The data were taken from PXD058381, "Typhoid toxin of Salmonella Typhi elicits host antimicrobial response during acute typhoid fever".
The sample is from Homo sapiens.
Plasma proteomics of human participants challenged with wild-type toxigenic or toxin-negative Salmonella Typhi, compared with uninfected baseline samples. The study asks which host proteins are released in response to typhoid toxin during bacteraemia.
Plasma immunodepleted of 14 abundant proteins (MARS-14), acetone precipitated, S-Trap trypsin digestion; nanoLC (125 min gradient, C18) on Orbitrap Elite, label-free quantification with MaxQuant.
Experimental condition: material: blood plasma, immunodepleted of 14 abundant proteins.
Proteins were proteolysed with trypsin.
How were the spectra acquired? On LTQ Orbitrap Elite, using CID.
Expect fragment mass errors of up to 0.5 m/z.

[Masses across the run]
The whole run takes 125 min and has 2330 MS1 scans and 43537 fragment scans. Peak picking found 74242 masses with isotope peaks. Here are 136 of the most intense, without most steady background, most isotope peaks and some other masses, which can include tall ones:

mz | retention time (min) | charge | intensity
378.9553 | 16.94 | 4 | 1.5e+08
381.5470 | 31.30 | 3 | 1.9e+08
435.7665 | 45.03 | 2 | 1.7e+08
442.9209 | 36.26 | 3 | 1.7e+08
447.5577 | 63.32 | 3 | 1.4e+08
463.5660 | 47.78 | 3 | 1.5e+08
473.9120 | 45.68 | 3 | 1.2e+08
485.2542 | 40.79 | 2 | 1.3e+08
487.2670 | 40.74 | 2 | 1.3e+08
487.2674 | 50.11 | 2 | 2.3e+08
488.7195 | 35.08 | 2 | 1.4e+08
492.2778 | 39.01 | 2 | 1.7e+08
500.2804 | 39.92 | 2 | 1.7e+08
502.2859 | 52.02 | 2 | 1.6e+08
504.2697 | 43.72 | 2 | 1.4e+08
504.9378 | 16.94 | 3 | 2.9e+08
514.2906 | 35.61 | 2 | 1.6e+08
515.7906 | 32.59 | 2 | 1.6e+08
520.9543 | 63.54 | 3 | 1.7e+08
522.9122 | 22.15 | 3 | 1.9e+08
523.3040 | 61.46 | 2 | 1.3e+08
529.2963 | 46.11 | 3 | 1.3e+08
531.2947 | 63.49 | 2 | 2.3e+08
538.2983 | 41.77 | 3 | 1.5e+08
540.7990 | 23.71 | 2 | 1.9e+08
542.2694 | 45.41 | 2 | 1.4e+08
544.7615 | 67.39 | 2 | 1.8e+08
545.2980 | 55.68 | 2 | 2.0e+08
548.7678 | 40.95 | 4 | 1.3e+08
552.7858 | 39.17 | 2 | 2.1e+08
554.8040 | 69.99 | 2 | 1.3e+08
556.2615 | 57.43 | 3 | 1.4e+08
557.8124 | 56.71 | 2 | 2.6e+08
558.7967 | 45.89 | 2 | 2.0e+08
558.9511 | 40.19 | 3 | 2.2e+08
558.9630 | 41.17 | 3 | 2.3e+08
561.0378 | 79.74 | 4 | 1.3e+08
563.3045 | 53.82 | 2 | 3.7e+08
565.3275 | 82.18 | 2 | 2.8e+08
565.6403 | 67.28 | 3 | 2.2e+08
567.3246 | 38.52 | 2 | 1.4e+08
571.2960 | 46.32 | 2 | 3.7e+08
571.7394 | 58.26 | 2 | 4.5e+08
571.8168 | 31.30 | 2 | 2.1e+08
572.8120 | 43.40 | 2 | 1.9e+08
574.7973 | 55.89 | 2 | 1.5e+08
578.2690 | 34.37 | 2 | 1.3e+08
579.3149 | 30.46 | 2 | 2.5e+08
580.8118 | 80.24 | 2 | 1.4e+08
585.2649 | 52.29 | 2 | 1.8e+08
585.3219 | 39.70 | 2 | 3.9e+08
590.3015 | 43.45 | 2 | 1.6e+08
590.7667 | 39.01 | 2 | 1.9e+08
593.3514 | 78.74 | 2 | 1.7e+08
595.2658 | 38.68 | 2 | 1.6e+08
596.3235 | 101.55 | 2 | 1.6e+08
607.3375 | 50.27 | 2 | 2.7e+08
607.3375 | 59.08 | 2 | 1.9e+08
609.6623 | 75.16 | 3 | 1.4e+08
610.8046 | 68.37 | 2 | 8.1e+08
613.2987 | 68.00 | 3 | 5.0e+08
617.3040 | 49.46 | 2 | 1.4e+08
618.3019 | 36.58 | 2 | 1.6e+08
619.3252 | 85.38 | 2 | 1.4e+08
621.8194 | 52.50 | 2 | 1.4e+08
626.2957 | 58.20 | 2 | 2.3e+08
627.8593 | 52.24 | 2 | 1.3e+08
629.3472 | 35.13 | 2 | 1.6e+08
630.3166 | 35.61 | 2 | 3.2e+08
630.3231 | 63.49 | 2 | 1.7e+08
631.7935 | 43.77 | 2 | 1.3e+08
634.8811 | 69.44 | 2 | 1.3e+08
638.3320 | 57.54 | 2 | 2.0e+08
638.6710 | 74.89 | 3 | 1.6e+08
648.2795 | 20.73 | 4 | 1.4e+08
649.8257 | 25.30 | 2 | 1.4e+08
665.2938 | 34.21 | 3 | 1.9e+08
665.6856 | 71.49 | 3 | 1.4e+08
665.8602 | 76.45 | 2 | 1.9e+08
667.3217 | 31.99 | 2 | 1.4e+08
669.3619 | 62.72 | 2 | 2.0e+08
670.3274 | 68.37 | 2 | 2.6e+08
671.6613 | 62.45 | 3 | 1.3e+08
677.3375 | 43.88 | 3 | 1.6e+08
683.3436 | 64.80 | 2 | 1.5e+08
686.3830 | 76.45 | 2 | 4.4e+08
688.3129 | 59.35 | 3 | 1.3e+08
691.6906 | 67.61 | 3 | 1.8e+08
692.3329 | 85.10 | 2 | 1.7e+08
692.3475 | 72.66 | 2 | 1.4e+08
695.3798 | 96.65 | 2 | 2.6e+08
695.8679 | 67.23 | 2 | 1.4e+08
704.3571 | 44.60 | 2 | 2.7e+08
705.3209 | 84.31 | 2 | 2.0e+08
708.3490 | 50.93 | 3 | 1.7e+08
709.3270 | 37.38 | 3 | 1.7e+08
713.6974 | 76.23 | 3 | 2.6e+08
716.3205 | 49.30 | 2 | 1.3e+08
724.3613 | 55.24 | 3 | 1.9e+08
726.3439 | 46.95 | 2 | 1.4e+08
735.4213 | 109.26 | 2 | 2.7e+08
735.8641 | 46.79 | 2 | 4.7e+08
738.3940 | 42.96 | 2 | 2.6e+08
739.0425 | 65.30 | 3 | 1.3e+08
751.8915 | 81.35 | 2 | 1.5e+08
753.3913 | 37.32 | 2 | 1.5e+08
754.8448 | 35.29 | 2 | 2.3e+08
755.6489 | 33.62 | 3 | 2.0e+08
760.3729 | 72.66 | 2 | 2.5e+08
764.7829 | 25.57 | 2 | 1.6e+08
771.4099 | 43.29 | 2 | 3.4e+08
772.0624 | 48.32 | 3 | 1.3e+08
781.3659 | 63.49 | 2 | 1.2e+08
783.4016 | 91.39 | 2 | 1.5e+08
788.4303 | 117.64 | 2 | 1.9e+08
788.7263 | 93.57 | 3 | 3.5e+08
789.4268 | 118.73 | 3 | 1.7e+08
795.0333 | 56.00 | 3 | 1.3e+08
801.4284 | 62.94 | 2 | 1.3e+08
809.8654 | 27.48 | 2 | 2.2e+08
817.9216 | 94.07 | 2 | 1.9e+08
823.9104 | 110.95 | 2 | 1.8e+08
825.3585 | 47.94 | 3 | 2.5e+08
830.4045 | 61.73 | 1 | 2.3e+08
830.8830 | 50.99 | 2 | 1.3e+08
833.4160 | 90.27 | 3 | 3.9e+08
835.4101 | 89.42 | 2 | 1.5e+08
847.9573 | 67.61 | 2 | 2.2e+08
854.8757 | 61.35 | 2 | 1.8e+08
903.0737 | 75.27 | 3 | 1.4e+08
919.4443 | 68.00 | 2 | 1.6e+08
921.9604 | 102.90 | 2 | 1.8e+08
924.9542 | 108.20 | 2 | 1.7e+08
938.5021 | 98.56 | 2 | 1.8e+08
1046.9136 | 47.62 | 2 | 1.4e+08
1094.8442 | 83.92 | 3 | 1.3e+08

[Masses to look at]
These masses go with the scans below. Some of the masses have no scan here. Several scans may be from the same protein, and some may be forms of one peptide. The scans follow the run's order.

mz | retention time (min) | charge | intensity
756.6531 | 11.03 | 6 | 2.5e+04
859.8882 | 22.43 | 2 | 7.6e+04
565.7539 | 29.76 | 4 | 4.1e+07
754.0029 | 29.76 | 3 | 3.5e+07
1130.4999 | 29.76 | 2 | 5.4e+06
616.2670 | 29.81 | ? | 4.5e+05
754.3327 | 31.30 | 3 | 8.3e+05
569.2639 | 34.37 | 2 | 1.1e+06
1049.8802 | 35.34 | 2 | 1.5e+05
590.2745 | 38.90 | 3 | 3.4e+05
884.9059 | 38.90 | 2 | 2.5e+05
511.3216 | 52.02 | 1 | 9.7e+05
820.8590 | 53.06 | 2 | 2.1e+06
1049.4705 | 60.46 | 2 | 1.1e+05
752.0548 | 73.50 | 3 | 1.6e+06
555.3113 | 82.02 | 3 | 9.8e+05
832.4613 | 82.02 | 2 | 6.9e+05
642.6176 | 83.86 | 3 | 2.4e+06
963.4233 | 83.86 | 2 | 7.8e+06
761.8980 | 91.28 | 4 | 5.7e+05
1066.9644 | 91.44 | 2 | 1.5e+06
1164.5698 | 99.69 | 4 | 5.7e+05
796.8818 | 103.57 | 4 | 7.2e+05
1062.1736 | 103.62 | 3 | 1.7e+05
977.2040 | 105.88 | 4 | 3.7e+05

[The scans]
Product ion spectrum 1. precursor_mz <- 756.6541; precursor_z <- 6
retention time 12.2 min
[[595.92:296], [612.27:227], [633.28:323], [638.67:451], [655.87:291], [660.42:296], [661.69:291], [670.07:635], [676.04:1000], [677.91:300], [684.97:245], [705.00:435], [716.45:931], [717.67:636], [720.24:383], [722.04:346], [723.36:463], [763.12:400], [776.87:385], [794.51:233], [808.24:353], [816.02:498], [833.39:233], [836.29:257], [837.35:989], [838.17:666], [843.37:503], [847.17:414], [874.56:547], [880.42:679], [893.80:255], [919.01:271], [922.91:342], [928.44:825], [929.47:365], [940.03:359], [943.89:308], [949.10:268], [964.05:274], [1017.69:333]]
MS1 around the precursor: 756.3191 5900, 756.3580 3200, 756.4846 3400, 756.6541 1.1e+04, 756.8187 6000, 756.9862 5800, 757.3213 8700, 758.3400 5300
Fragment matches: none
Top candidate: no reliable match

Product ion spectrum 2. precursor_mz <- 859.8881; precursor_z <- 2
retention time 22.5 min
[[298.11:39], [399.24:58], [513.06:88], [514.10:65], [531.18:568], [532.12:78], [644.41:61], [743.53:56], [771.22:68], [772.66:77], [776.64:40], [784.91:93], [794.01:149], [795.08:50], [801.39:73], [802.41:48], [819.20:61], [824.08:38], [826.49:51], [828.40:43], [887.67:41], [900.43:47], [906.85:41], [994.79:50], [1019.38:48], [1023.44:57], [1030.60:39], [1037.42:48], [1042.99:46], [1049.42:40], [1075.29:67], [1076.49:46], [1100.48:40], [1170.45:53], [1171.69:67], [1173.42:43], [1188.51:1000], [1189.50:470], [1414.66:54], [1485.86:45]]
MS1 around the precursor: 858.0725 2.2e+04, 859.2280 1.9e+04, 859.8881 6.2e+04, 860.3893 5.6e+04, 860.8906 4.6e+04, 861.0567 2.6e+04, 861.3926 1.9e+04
Fragment matches: 399.24 is b4-H2O, 513.06 is y5-H2O, 531.18 is y5, 532.12 is y5 13C, 644.41 is y6, 784.91 is b15-H2O 2+, 794.01 is b15 2+, 801.39 is b8-H2O, 802.41 is b8-H2O 13C, 819.20 is b8, 900.43 is y8, 1075.29 is b10, 1076.49 is b10 13C, 1170.45 is b11-H2O, 1173.42 is y11, 1188.51 is b11, 1189.50 is b11 13C, 1414.66 is b13, 1485.86 is b14
Top candidate: ATEDEGSEQKIPEATN
Chance of being right: 0.99
Runners-up: nothing close
Protein: Antithrombin-III (SERPINC1, P01008)

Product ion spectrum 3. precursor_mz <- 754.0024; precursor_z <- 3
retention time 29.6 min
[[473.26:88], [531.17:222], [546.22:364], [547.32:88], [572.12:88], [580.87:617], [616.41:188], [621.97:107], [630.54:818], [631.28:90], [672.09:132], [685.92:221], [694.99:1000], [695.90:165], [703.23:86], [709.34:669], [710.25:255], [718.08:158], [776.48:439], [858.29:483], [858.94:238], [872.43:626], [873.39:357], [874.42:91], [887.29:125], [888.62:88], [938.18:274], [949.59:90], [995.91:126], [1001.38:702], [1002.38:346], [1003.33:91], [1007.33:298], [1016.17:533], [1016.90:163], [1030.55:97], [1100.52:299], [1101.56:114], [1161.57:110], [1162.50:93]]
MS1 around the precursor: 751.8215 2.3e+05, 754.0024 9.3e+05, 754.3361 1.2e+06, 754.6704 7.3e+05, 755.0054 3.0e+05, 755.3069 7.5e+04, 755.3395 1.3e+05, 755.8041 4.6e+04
Fragment matches: 531.17 is b9 2+, 546.22 is y4, 547.32 is y4 13C, 580.87 is b10 2+, 630.54 is b11 2+, 685.92 is b12-H2O 2+, 694.99 is b12 2+, 709.34 is y5, 710.25 is y5 13C, 776.48 is b13 2+, 858.29 is b14 2+, 872.43 is y6, 873.39 is y6 13C, 887.29 is y14 2+, 938.18 is b15 2+, 1001.38 is y7, 1002.38 is y7 13C, 1016.17 is y16 2+, 1100.52 is y8, 1101.56 is y8 13C
Top candidate: TKEEYGHSEVVEYYC[+57.0215]NPR
Chance of being right: 0.99
Runners-up: nothing close
Protein: Complement factor H (CFH, P08603)

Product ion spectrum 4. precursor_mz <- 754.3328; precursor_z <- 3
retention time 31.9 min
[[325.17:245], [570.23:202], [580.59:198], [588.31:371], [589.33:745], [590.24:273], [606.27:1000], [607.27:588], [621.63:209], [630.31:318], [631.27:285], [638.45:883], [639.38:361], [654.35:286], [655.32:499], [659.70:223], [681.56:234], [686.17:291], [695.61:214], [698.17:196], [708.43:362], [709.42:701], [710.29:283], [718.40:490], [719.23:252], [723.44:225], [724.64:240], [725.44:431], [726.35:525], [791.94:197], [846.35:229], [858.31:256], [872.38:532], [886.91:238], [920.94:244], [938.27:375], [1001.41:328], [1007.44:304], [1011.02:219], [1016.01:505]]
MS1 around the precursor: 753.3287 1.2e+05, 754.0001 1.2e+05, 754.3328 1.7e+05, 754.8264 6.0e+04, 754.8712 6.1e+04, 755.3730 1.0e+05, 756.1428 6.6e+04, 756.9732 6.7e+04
Fragment matches: none
Top candidate: unassigned

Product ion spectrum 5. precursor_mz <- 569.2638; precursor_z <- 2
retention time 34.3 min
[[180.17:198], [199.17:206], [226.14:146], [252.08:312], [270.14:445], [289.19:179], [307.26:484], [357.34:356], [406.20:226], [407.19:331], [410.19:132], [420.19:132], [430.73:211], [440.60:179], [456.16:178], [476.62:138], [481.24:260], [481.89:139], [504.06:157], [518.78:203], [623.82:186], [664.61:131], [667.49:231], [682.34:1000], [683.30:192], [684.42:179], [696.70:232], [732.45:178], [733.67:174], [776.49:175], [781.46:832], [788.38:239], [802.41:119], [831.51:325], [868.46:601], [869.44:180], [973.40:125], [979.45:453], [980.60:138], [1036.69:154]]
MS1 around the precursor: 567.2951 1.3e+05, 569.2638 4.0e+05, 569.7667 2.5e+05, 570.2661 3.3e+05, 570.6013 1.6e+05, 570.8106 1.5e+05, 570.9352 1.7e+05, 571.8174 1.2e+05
Fragment matches: 252.08 is b3-H2O, 270.14 is b3, 289.19 is y2-H2O, 307.26 is y2, 357.34 is b4, 406.20 is y3, 456.16 is b5, 518.78 is y9 2+, 682.34 is y5, 683.30 is y5 13C, 732.45 is b7, 781.46 is y6, 831.51 is b8, 868.46 is y7, 869.44 is y7 13C, 973.40 is b9-H2O, 979.45 is y8, 980.60 is y8 13C
Top candidate: TGE[-18.0106]SVEFVC[+57.0215]K
Chance of being right: 0.80
Runners-up: T[-18.0106]GESVEFVC[+57.0215]K - 0.05
Protein: Complement factor H (CFH, P08603)

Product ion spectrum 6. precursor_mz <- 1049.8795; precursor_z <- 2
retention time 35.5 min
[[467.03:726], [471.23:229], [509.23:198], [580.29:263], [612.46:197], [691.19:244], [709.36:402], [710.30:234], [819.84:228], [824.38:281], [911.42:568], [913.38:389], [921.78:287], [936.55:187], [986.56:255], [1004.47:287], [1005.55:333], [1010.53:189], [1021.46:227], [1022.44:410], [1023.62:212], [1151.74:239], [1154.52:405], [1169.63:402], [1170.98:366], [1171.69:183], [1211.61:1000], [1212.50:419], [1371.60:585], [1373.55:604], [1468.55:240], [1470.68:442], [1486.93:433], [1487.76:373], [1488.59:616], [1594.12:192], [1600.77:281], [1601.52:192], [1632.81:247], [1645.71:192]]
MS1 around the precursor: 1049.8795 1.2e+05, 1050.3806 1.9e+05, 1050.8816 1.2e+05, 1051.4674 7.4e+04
Fragment matches: 471.23 is a5, 580.29 is y4, 709.36 is y5, 824.38 is y6, 911.42 is y7, 1021.46 is y8-H2O, 1022.44 is y8-NH3, 1023.62 is y8-NH3 13C, 1154.52 is y9, 1211.61 is y10, 1212.50 is y10 13C, 1371.60 is y11, 1373.55 is b13-NH3, 1468.55 is y12-H2O, 1600.77 is y13, 1632.81 is b15
Top candidate: AC[+57.0215]D[-18.0106]GINDC[+57.0215]GDQSDELC[+57.0215]C[+57.0215]K
Chance of being right: 0.65
Runners-up: AC[+57.0215]DGIND[-18.0106]C[+57.0215]GDQSDELC[+57.0215]C[+57.0215]K - 0.20
Protein: Complement factor I (CFI, P05156)

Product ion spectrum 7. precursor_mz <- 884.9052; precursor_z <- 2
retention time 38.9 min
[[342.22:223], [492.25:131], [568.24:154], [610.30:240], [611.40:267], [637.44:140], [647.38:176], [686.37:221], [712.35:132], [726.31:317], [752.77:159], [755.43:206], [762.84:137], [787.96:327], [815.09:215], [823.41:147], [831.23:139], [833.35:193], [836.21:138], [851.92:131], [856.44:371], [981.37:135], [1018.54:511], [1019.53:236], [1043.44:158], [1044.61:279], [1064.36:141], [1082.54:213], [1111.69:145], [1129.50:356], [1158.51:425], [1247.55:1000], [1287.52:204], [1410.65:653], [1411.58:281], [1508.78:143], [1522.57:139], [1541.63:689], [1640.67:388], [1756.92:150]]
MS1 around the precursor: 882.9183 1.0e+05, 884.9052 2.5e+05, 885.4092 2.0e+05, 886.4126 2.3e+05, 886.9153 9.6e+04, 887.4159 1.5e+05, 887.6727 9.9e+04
Fragment matches: 342.22 is b3-NH3, 611.40 is y5, 726.31 is y6, 1018.54 is y8, 1019.53 is y8 13C, 1043.44 is b8, 1129.50 is y9-NH3, 1158.51 is b9, 1247.55 is y10, 1287.52 is b10, 1410.65 is y11, 1411.58 is y11 13C, 1541.63 is y12, 1640.67 is y13
Top candidate: KVMYTQYEDESFTK
Chance of being right: 0.99
Runners-up: nothing close
Protein: Coagulation factor V (F5, P12259)

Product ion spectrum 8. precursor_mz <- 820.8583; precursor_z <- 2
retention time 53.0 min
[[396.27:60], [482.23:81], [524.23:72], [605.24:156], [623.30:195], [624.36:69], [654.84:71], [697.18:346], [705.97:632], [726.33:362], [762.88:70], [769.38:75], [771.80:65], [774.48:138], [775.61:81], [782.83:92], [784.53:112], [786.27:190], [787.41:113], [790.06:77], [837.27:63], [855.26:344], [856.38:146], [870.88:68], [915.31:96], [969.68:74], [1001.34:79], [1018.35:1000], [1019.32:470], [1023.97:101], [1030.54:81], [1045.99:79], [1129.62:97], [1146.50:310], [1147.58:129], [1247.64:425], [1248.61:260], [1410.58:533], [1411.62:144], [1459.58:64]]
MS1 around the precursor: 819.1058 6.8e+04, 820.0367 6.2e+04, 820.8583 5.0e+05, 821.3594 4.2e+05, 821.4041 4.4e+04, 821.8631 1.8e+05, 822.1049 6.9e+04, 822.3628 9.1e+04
Against scan 7, this peptide measures about 128.09 Da lighter. Recurring here: that scan's y6, y8, y10 and y11. Moved by the same mass: scan 7's b8 to 915.31 (b7 here), b9 to 1030.54 (b8 here).
Fragment matches: 482.23 is y4, 605.24 is b5-H2O, 623.30 is b5, 705.97 is y11 2+, 726.33 is y6, 769.38 is b6-NH3, 771.80 is y12 2+, 786.27 is b6, 787.41 is b6 13C, 837.27 is y7-H2O, 855.26 is y7, 856.38 is y7 13C, 915.31 is b7, 1001.34 is y8-NH3, 1018.35 is y8, 1019.32 is y8 13C, 1030.54 is b8, 1146.50 is y9, 1147.58 is y9 13C, 1247.64 is y10, 1248.61 is y10 13C, 1410.58 is y11, 1411.62 is y11 13C
Top candidate: VMYTQYEDESFTK
Chance of being right: 0.99
Runners-up: nothing close
Protein: Coagulation factor V (F5, P12259)

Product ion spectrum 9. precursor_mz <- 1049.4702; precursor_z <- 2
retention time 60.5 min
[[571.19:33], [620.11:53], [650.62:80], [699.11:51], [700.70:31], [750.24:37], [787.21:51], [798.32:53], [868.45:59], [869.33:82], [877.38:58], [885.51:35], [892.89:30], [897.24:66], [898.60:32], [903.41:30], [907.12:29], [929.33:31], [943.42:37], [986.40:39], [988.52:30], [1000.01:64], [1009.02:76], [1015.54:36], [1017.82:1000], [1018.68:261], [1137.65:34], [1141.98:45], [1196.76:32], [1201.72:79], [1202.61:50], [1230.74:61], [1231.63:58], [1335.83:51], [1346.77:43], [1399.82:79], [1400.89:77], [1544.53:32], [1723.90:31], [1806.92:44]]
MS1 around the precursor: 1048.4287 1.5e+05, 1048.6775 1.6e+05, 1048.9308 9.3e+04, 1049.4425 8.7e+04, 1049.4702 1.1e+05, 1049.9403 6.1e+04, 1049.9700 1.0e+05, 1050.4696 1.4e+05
Fragment matches: 650.62 is b11 2+, 798.32 is y6, 868.45 is b7, 1015.54 is b8, 1201.72 is b10, 1202.61 is b10 13C, 1230.74 is y10, 1231.63 is y10 13C, 1399.82 is b12, 1400.89 is b12 13C, 1806.92 is b15-NH3
Top candidate: RTM[+15.9949]GYQDFADVVC[+57.0215]YTQK
Chance of being right: 0.90
Runners-up: nothing close
Protein: Complement factor I (CFI, P05156)

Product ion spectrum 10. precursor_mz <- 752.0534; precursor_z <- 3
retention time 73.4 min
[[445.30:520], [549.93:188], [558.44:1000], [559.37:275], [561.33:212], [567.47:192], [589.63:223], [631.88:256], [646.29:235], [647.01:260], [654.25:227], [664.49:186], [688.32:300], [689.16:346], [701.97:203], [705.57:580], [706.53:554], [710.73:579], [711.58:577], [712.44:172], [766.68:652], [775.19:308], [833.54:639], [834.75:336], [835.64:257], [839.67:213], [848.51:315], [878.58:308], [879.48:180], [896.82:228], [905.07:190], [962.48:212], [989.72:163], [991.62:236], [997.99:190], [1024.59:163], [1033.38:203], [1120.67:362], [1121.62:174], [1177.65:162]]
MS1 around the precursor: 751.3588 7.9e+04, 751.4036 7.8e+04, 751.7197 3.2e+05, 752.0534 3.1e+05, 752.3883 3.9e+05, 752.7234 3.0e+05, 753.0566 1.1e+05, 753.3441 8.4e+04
Fragment matches: 445.30 is b4, 561.33 is b10 2+, 567.47 is y10 2+, 631.88 is y11 2+, 654.25 is b12 2+, 688.32 is y12 2+, 710.73 is b13 2+, 775.19 is b14 2+, 962.48 is y17 2+
Top candidate: SPFLSMESIEKGLEC[+57.0215]LAKSK
Chance of being right: 0.90
Runners-up: nothing close
Protein: Tudor domain-containing protein 15 (TDRD15, B5MCY1)

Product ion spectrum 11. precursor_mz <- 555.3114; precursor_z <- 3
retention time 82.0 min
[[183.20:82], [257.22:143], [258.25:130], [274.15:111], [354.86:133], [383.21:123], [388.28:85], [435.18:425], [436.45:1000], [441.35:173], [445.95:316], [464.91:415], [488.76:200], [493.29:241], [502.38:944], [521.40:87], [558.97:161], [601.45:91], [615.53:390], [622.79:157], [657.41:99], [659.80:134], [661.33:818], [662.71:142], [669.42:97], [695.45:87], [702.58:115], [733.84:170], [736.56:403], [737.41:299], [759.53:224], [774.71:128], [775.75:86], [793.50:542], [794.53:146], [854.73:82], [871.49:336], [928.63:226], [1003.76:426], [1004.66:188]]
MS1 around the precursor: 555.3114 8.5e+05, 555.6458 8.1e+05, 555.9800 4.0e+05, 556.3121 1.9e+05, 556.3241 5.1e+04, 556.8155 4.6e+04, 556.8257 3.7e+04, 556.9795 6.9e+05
Fragment matches: 257.22 is y2-H2O, 435.18 is y3, 436.45 is y7 2+, 445.95 is b9 2+, 464.91 is y8 2+, 493.29 is b10-H2O 2+ or b5-NH3, 502.38 is b10 2+, 521.40 is y9 2+, 558.97 is b11 2+, 615.53 is b12 2+, 661.33 is y5, 695.45 is b13 2+, 736.56 is b7, 759.53 is b14 2+, 774.71 is y6, 793.50 is b8, 794.53 is b8 13C, 871.49 is y7, 928.63 is y8, 1003.76 is b10, 1004.66 is b10 13C
Top candidate: DIHSGLIGPLLIC[+57.0215]QK
Chance of being right: 0.99
Runners-up: nothing close
Protein: Coagulation factor V (F5, P12259)

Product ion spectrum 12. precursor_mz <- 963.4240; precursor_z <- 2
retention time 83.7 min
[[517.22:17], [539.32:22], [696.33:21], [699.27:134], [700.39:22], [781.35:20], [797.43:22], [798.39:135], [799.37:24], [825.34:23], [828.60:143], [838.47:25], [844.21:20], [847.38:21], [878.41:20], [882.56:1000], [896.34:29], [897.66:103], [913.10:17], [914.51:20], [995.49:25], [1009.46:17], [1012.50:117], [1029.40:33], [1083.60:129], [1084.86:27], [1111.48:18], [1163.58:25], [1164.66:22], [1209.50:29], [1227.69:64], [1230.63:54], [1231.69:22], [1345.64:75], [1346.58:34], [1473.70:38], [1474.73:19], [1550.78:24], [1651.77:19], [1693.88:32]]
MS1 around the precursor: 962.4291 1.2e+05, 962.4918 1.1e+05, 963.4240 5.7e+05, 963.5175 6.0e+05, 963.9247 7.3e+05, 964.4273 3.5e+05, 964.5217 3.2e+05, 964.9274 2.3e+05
Relative to scan 9, the neutral mass is about 172.09 Da lighter. The peaks in common include scan 9's y6 and y10. Moved by the same mass: that scan's b7 to 696.33 (b6 here), b10 to 1029.40 (b9 here), b12 to 1227.69 (b11 here).
Fragment matches: 539.32 is y4, 696.33 is b6, 699.27 is y5, 700.39 is y5 13C, 781.35 is y6-NH3, 798.39 is y6, 799.37 is y6 13C, 825.34 is b7-H2O, 838.47 is y14-H2O 2+, 847.38 is y14 2+, 896.34 is b8-H2O, 897.66 is y7, 914.51 is b8, 995.49 is y8-NH3, 1012.50 is y8, 1029.40 is b9, 1083.60 is y9, 1111.48 is b10-NH3, 1209.50 is b11-H2O, 1227.69 is b11, 1230.63 is y10, 1231.69 is y10 13C, 1345.64 is y11, 1346.58 is y11 13C, 1473.70 is y12, 1474.73 is y12 13C, 1550.78 is b13, 1651.77 is b14, 1693.88 is y14
Top candidate: TMGYQDFADVVC[+57.0215]YTQK
Chance of being right: 0.99
Runners-up: nothing close
Protein: Complement factor I (CFI, P05156)

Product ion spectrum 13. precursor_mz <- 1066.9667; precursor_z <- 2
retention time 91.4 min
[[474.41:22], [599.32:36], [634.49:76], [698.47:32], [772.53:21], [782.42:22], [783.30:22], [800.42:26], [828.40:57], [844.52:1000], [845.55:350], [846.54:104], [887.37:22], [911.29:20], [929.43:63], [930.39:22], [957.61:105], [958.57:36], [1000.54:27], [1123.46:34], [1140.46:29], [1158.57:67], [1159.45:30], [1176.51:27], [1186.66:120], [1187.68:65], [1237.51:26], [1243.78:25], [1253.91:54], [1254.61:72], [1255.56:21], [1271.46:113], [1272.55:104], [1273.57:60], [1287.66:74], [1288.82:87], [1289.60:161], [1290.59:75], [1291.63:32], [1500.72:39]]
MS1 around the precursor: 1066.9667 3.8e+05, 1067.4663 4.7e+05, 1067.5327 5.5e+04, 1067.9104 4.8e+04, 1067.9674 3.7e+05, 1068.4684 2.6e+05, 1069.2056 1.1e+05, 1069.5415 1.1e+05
Fragment matches: 474.41 is y4, 634.49 is y5, 828.40 is b7-H2O, 844.52 is y7, 845.55 is y7 13C, 929.43 is b8-H2O, 930.39 is b8-H2O 13C, 957.61 is y8, 958.57 is y8 13C, 1158.57 is b10-H2O, 1176.51 is b10, 1186.66 is y10, 1187.68 is y10 13C, 1271.46 is b11-H2O, 1287.66 is y11, 1289.60 is b11, 1290.59 is b11 13C
Top candidate: EC[+57.0215]D[-18.0106]TDGWTNDIPIC[+57.0215]EVVK
Chance of being right: 0.15
Runners-up: EC[+57.0215]DTD[-18.0106]GWTNDIPIC[+57.0215]EVVK - 0.15; EC[+57.0215]DT[-18.0106]DGWTNDIPIC[+57.0215]EVVK - 0.05
Protein: Complement factor H (CFH, P08603), if the peptide is right

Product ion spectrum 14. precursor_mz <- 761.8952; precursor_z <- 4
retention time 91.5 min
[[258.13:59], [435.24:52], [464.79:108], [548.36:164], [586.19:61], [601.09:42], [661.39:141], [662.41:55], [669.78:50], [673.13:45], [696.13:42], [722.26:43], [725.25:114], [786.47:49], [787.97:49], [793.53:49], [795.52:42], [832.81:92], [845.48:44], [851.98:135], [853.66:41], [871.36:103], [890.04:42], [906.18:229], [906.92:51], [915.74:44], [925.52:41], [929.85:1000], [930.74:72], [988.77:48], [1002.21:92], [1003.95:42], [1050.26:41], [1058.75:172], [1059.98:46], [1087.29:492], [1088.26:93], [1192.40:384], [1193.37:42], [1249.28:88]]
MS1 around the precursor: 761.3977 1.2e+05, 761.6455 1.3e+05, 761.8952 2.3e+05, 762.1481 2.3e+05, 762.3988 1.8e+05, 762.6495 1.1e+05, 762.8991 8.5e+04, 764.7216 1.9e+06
Fragment matches: 435.24 is y3, 464.79 is y8 2+, 548.36 is y4, 661.39 is y5, 662.41 is y5 13C, 725.25 is b20 3+, 832.81 is y15 2+ or b23 3+, 871.36 is y7, 906.18 is y24 3+, 929.85 is y25 3+, 1002.21 is b18 2+, 1058.75 is b19 2+, 1087.29 is b20 2+, 1192.40 is b22 2+
Top candidate: AWAYYSAVNPEKDIHSGLIGPLLIC[+57.0215]QK isolated at M+1
Chance of being right: 0.65
Runners-up: AWAYYSAVN[+0.9840]PEKDIHSGLIGPLLIC[+57.0215]QK - 0.15
Protein: Coagulation factor V (F5, P12259), if the peptide is right

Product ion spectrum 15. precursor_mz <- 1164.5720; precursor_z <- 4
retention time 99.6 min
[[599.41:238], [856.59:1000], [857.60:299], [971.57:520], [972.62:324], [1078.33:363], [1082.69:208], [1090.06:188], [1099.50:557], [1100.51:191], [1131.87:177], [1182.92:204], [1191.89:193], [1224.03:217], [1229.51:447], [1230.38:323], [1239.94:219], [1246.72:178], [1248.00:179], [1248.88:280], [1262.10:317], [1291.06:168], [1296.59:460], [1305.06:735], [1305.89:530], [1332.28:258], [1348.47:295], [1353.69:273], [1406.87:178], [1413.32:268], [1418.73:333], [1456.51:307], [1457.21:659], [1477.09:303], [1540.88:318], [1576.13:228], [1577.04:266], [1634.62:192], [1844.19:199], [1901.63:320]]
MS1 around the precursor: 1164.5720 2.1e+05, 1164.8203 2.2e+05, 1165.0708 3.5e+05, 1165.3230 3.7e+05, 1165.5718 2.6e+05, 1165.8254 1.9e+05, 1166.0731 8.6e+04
Fragment matches: none
Top candidate: none found

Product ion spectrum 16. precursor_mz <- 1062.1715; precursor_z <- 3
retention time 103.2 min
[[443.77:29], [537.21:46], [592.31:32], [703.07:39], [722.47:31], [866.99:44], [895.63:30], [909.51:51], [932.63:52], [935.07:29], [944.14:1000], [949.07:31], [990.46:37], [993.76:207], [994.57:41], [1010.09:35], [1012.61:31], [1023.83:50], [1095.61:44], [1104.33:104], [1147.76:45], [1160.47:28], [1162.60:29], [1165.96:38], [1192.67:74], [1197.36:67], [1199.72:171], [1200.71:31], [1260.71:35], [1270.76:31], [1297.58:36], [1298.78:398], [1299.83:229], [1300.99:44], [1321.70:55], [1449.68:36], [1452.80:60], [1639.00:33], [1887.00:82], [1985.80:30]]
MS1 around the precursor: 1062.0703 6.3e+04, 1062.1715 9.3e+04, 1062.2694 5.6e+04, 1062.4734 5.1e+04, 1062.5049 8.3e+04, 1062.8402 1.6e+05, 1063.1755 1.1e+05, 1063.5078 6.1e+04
Fragment matches: 592.31 is y5, 866.99 is y15 2+, 895.63 is y16 2+, 932.63 is b17 2+, 935.07 is y17-H2O 2+, 944.14 is y17 2+, 993.76 is y18 2+, 1012.61 is b9-NH3, 1104.33 is b20 2+, 1192.67 is y11, 1197.36 is b22 2+, 1199.72 is b11, 1200.71 is b11 13C, 1270.76 is a12, 1297.58 is b24 2+, 1298.78 is b12, 1299.83 is b12 13C, 1321.70 is y12, 1449.68 is y13, 1452.80 is b14, 1887.00 is y17, 1985.80 is y18
Top candidate: GTELQHLLHAVVPGPWQEDVADAEEC[+57.0215]AGR
Chance of being right: 0.90
Runners-up: nothing close
Protein: Hepatocyte growth factor-like protein (MST1, P26927) (or a close relative)

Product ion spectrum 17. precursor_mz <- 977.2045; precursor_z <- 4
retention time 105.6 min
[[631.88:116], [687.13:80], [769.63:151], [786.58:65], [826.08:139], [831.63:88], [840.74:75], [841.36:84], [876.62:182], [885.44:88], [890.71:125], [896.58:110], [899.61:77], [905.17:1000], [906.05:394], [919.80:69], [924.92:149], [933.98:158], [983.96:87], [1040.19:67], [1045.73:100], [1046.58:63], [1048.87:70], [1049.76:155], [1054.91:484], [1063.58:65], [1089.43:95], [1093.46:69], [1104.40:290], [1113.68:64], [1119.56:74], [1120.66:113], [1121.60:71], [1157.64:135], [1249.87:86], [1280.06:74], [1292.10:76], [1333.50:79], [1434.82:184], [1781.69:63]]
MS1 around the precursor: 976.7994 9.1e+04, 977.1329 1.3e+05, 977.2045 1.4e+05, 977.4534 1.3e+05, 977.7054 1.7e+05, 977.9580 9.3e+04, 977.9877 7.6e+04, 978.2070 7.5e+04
Fragment matches: 631.88 is y11 2+, 769.63 is y13 2+, 786.58 is y7, 826.08 is y14 2+, 876.62 is y15 2+, 899.61 is b15 2+, 905.17 is y16 2+, 1045.73 is y18-H2O 2+, 1048.87 is b17 2+, 1054.91 is y18 2+, 1104.40 is y19 2+, 1157.64 is y30 3+, 1249.87 is y21 2+ or b21-NH3 2+
Top candidate: QC[+57.0215]FSSC[+57.0215]HMPLTGYEVWLGTLFQNPQHGEPSLQR isolated at M+1
Chance of being right: 0.85
Runners-up: nothing close
Protein: Hepatocyte growth factor-like protein (MST1, P26927)

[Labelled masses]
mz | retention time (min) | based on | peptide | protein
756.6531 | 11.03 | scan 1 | not assigned | -
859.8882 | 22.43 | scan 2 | ATEDEGSEQKIPEATN | SERPINC1
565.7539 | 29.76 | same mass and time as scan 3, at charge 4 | TKEEYGHSEVVEYYC[+57.0215]NPR | CFH
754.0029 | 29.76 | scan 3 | TKEEYGHSEVVEYYC[+57.0215]NPR | CFH
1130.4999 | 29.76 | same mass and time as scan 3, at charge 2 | TKEEYGHSEVVEYYC[+57.0215]NPR | CFH
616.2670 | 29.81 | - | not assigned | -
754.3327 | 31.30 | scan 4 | not assigned | -
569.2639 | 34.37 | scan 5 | TGE[-18.0106]SVEFVC[+57.0215]K (site uncertain) | CFH
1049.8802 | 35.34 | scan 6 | AC[+57.0215]D[-18.0106]GINDC[+57.0215]GDQSDELC[+57.0215]C[+57.0215]K (site uncertain) | CFI
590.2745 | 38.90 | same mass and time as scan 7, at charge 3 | KVMYTQYEDESFTK | F5
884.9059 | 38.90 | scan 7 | KVMYTQYEDESFTK | F5
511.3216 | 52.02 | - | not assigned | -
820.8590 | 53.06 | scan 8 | VMYTQYEDESFTK | F5
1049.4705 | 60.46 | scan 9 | RTM[+15.9949]GYQDFADVVC[+57.0215]YTQK | CFI
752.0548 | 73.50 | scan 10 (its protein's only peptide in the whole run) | SPFLSMESIEKGLEC[+57.0215]LAKSK | TDRD15 (rests on one peptide)
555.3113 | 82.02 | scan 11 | DIHSGLIGPLLIC[+57.0215]QK | F5
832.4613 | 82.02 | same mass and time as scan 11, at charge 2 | DIHSGLIGPLLIC[+57.0215]QK | F5
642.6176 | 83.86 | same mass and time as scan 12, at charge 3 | TMGYQDFADVVC[+57.0215]YTQK | CFI
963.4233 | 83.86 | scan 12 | TMGYQDFADVVC[+57.0215]YTQK | CFI
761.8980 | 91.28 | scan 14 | AWAYYSAVNPEKDIHSGLIGPLLIC[+57.0215]QK isolated at M+1 (uncertain) | F5, if the peptide is right
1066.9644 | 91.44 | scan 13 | EC[+57.0215]D[-18.0106]TDGWTNDIPIC[+57.0215]EVVK (only a guess) | CFH, if the peptide is right
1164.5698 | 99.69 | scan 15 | not assigned | -
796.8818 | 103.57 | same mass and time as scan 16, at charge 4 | GTELQHLLHAVVPGPWQEDVADAEEC[+57.0215]AGR | MST1 (or a close relative)
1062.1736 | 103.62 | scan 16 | GTELQHLLHAVVPGPWQEDVADAEEC[+57.0215]AGR | MST1 (or a close relative)
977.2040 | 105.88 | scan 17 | QC[+57.0215]FSSC[+57.0215]HMPLTGYEVWLGTLFQNPQHGEPSLQR isolated at M+1 | MST1

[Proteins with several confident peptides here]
- Scans 3 and 5: 2 peptides of Complement factor H (CFH, P08603). These scans cover residues 645-662 and 1193-1202 of its 1231 residues. Scan 13 may belong here too.
- Scans 6, 9 and 12: 3 peptides of Complement factor I (CFI, P05156). These scans cover residues 202-218 and 240-257 of its 583 residues.
- Scans 7, 8 and 11: 3 peptides of Coagulation factor V (F5, P12259). These scans cover residues 393-406 and 1739-1753 of its 2224 residues. Scan 14 may belong here too.
- Scans 16 and 17: 2 peptides of Hepatocyte growth factor-like protein (MST1, P26927). These scans cover residues 31-59 and 522-554 of its 711 residues. 1 of the peptides could also come from a close relative.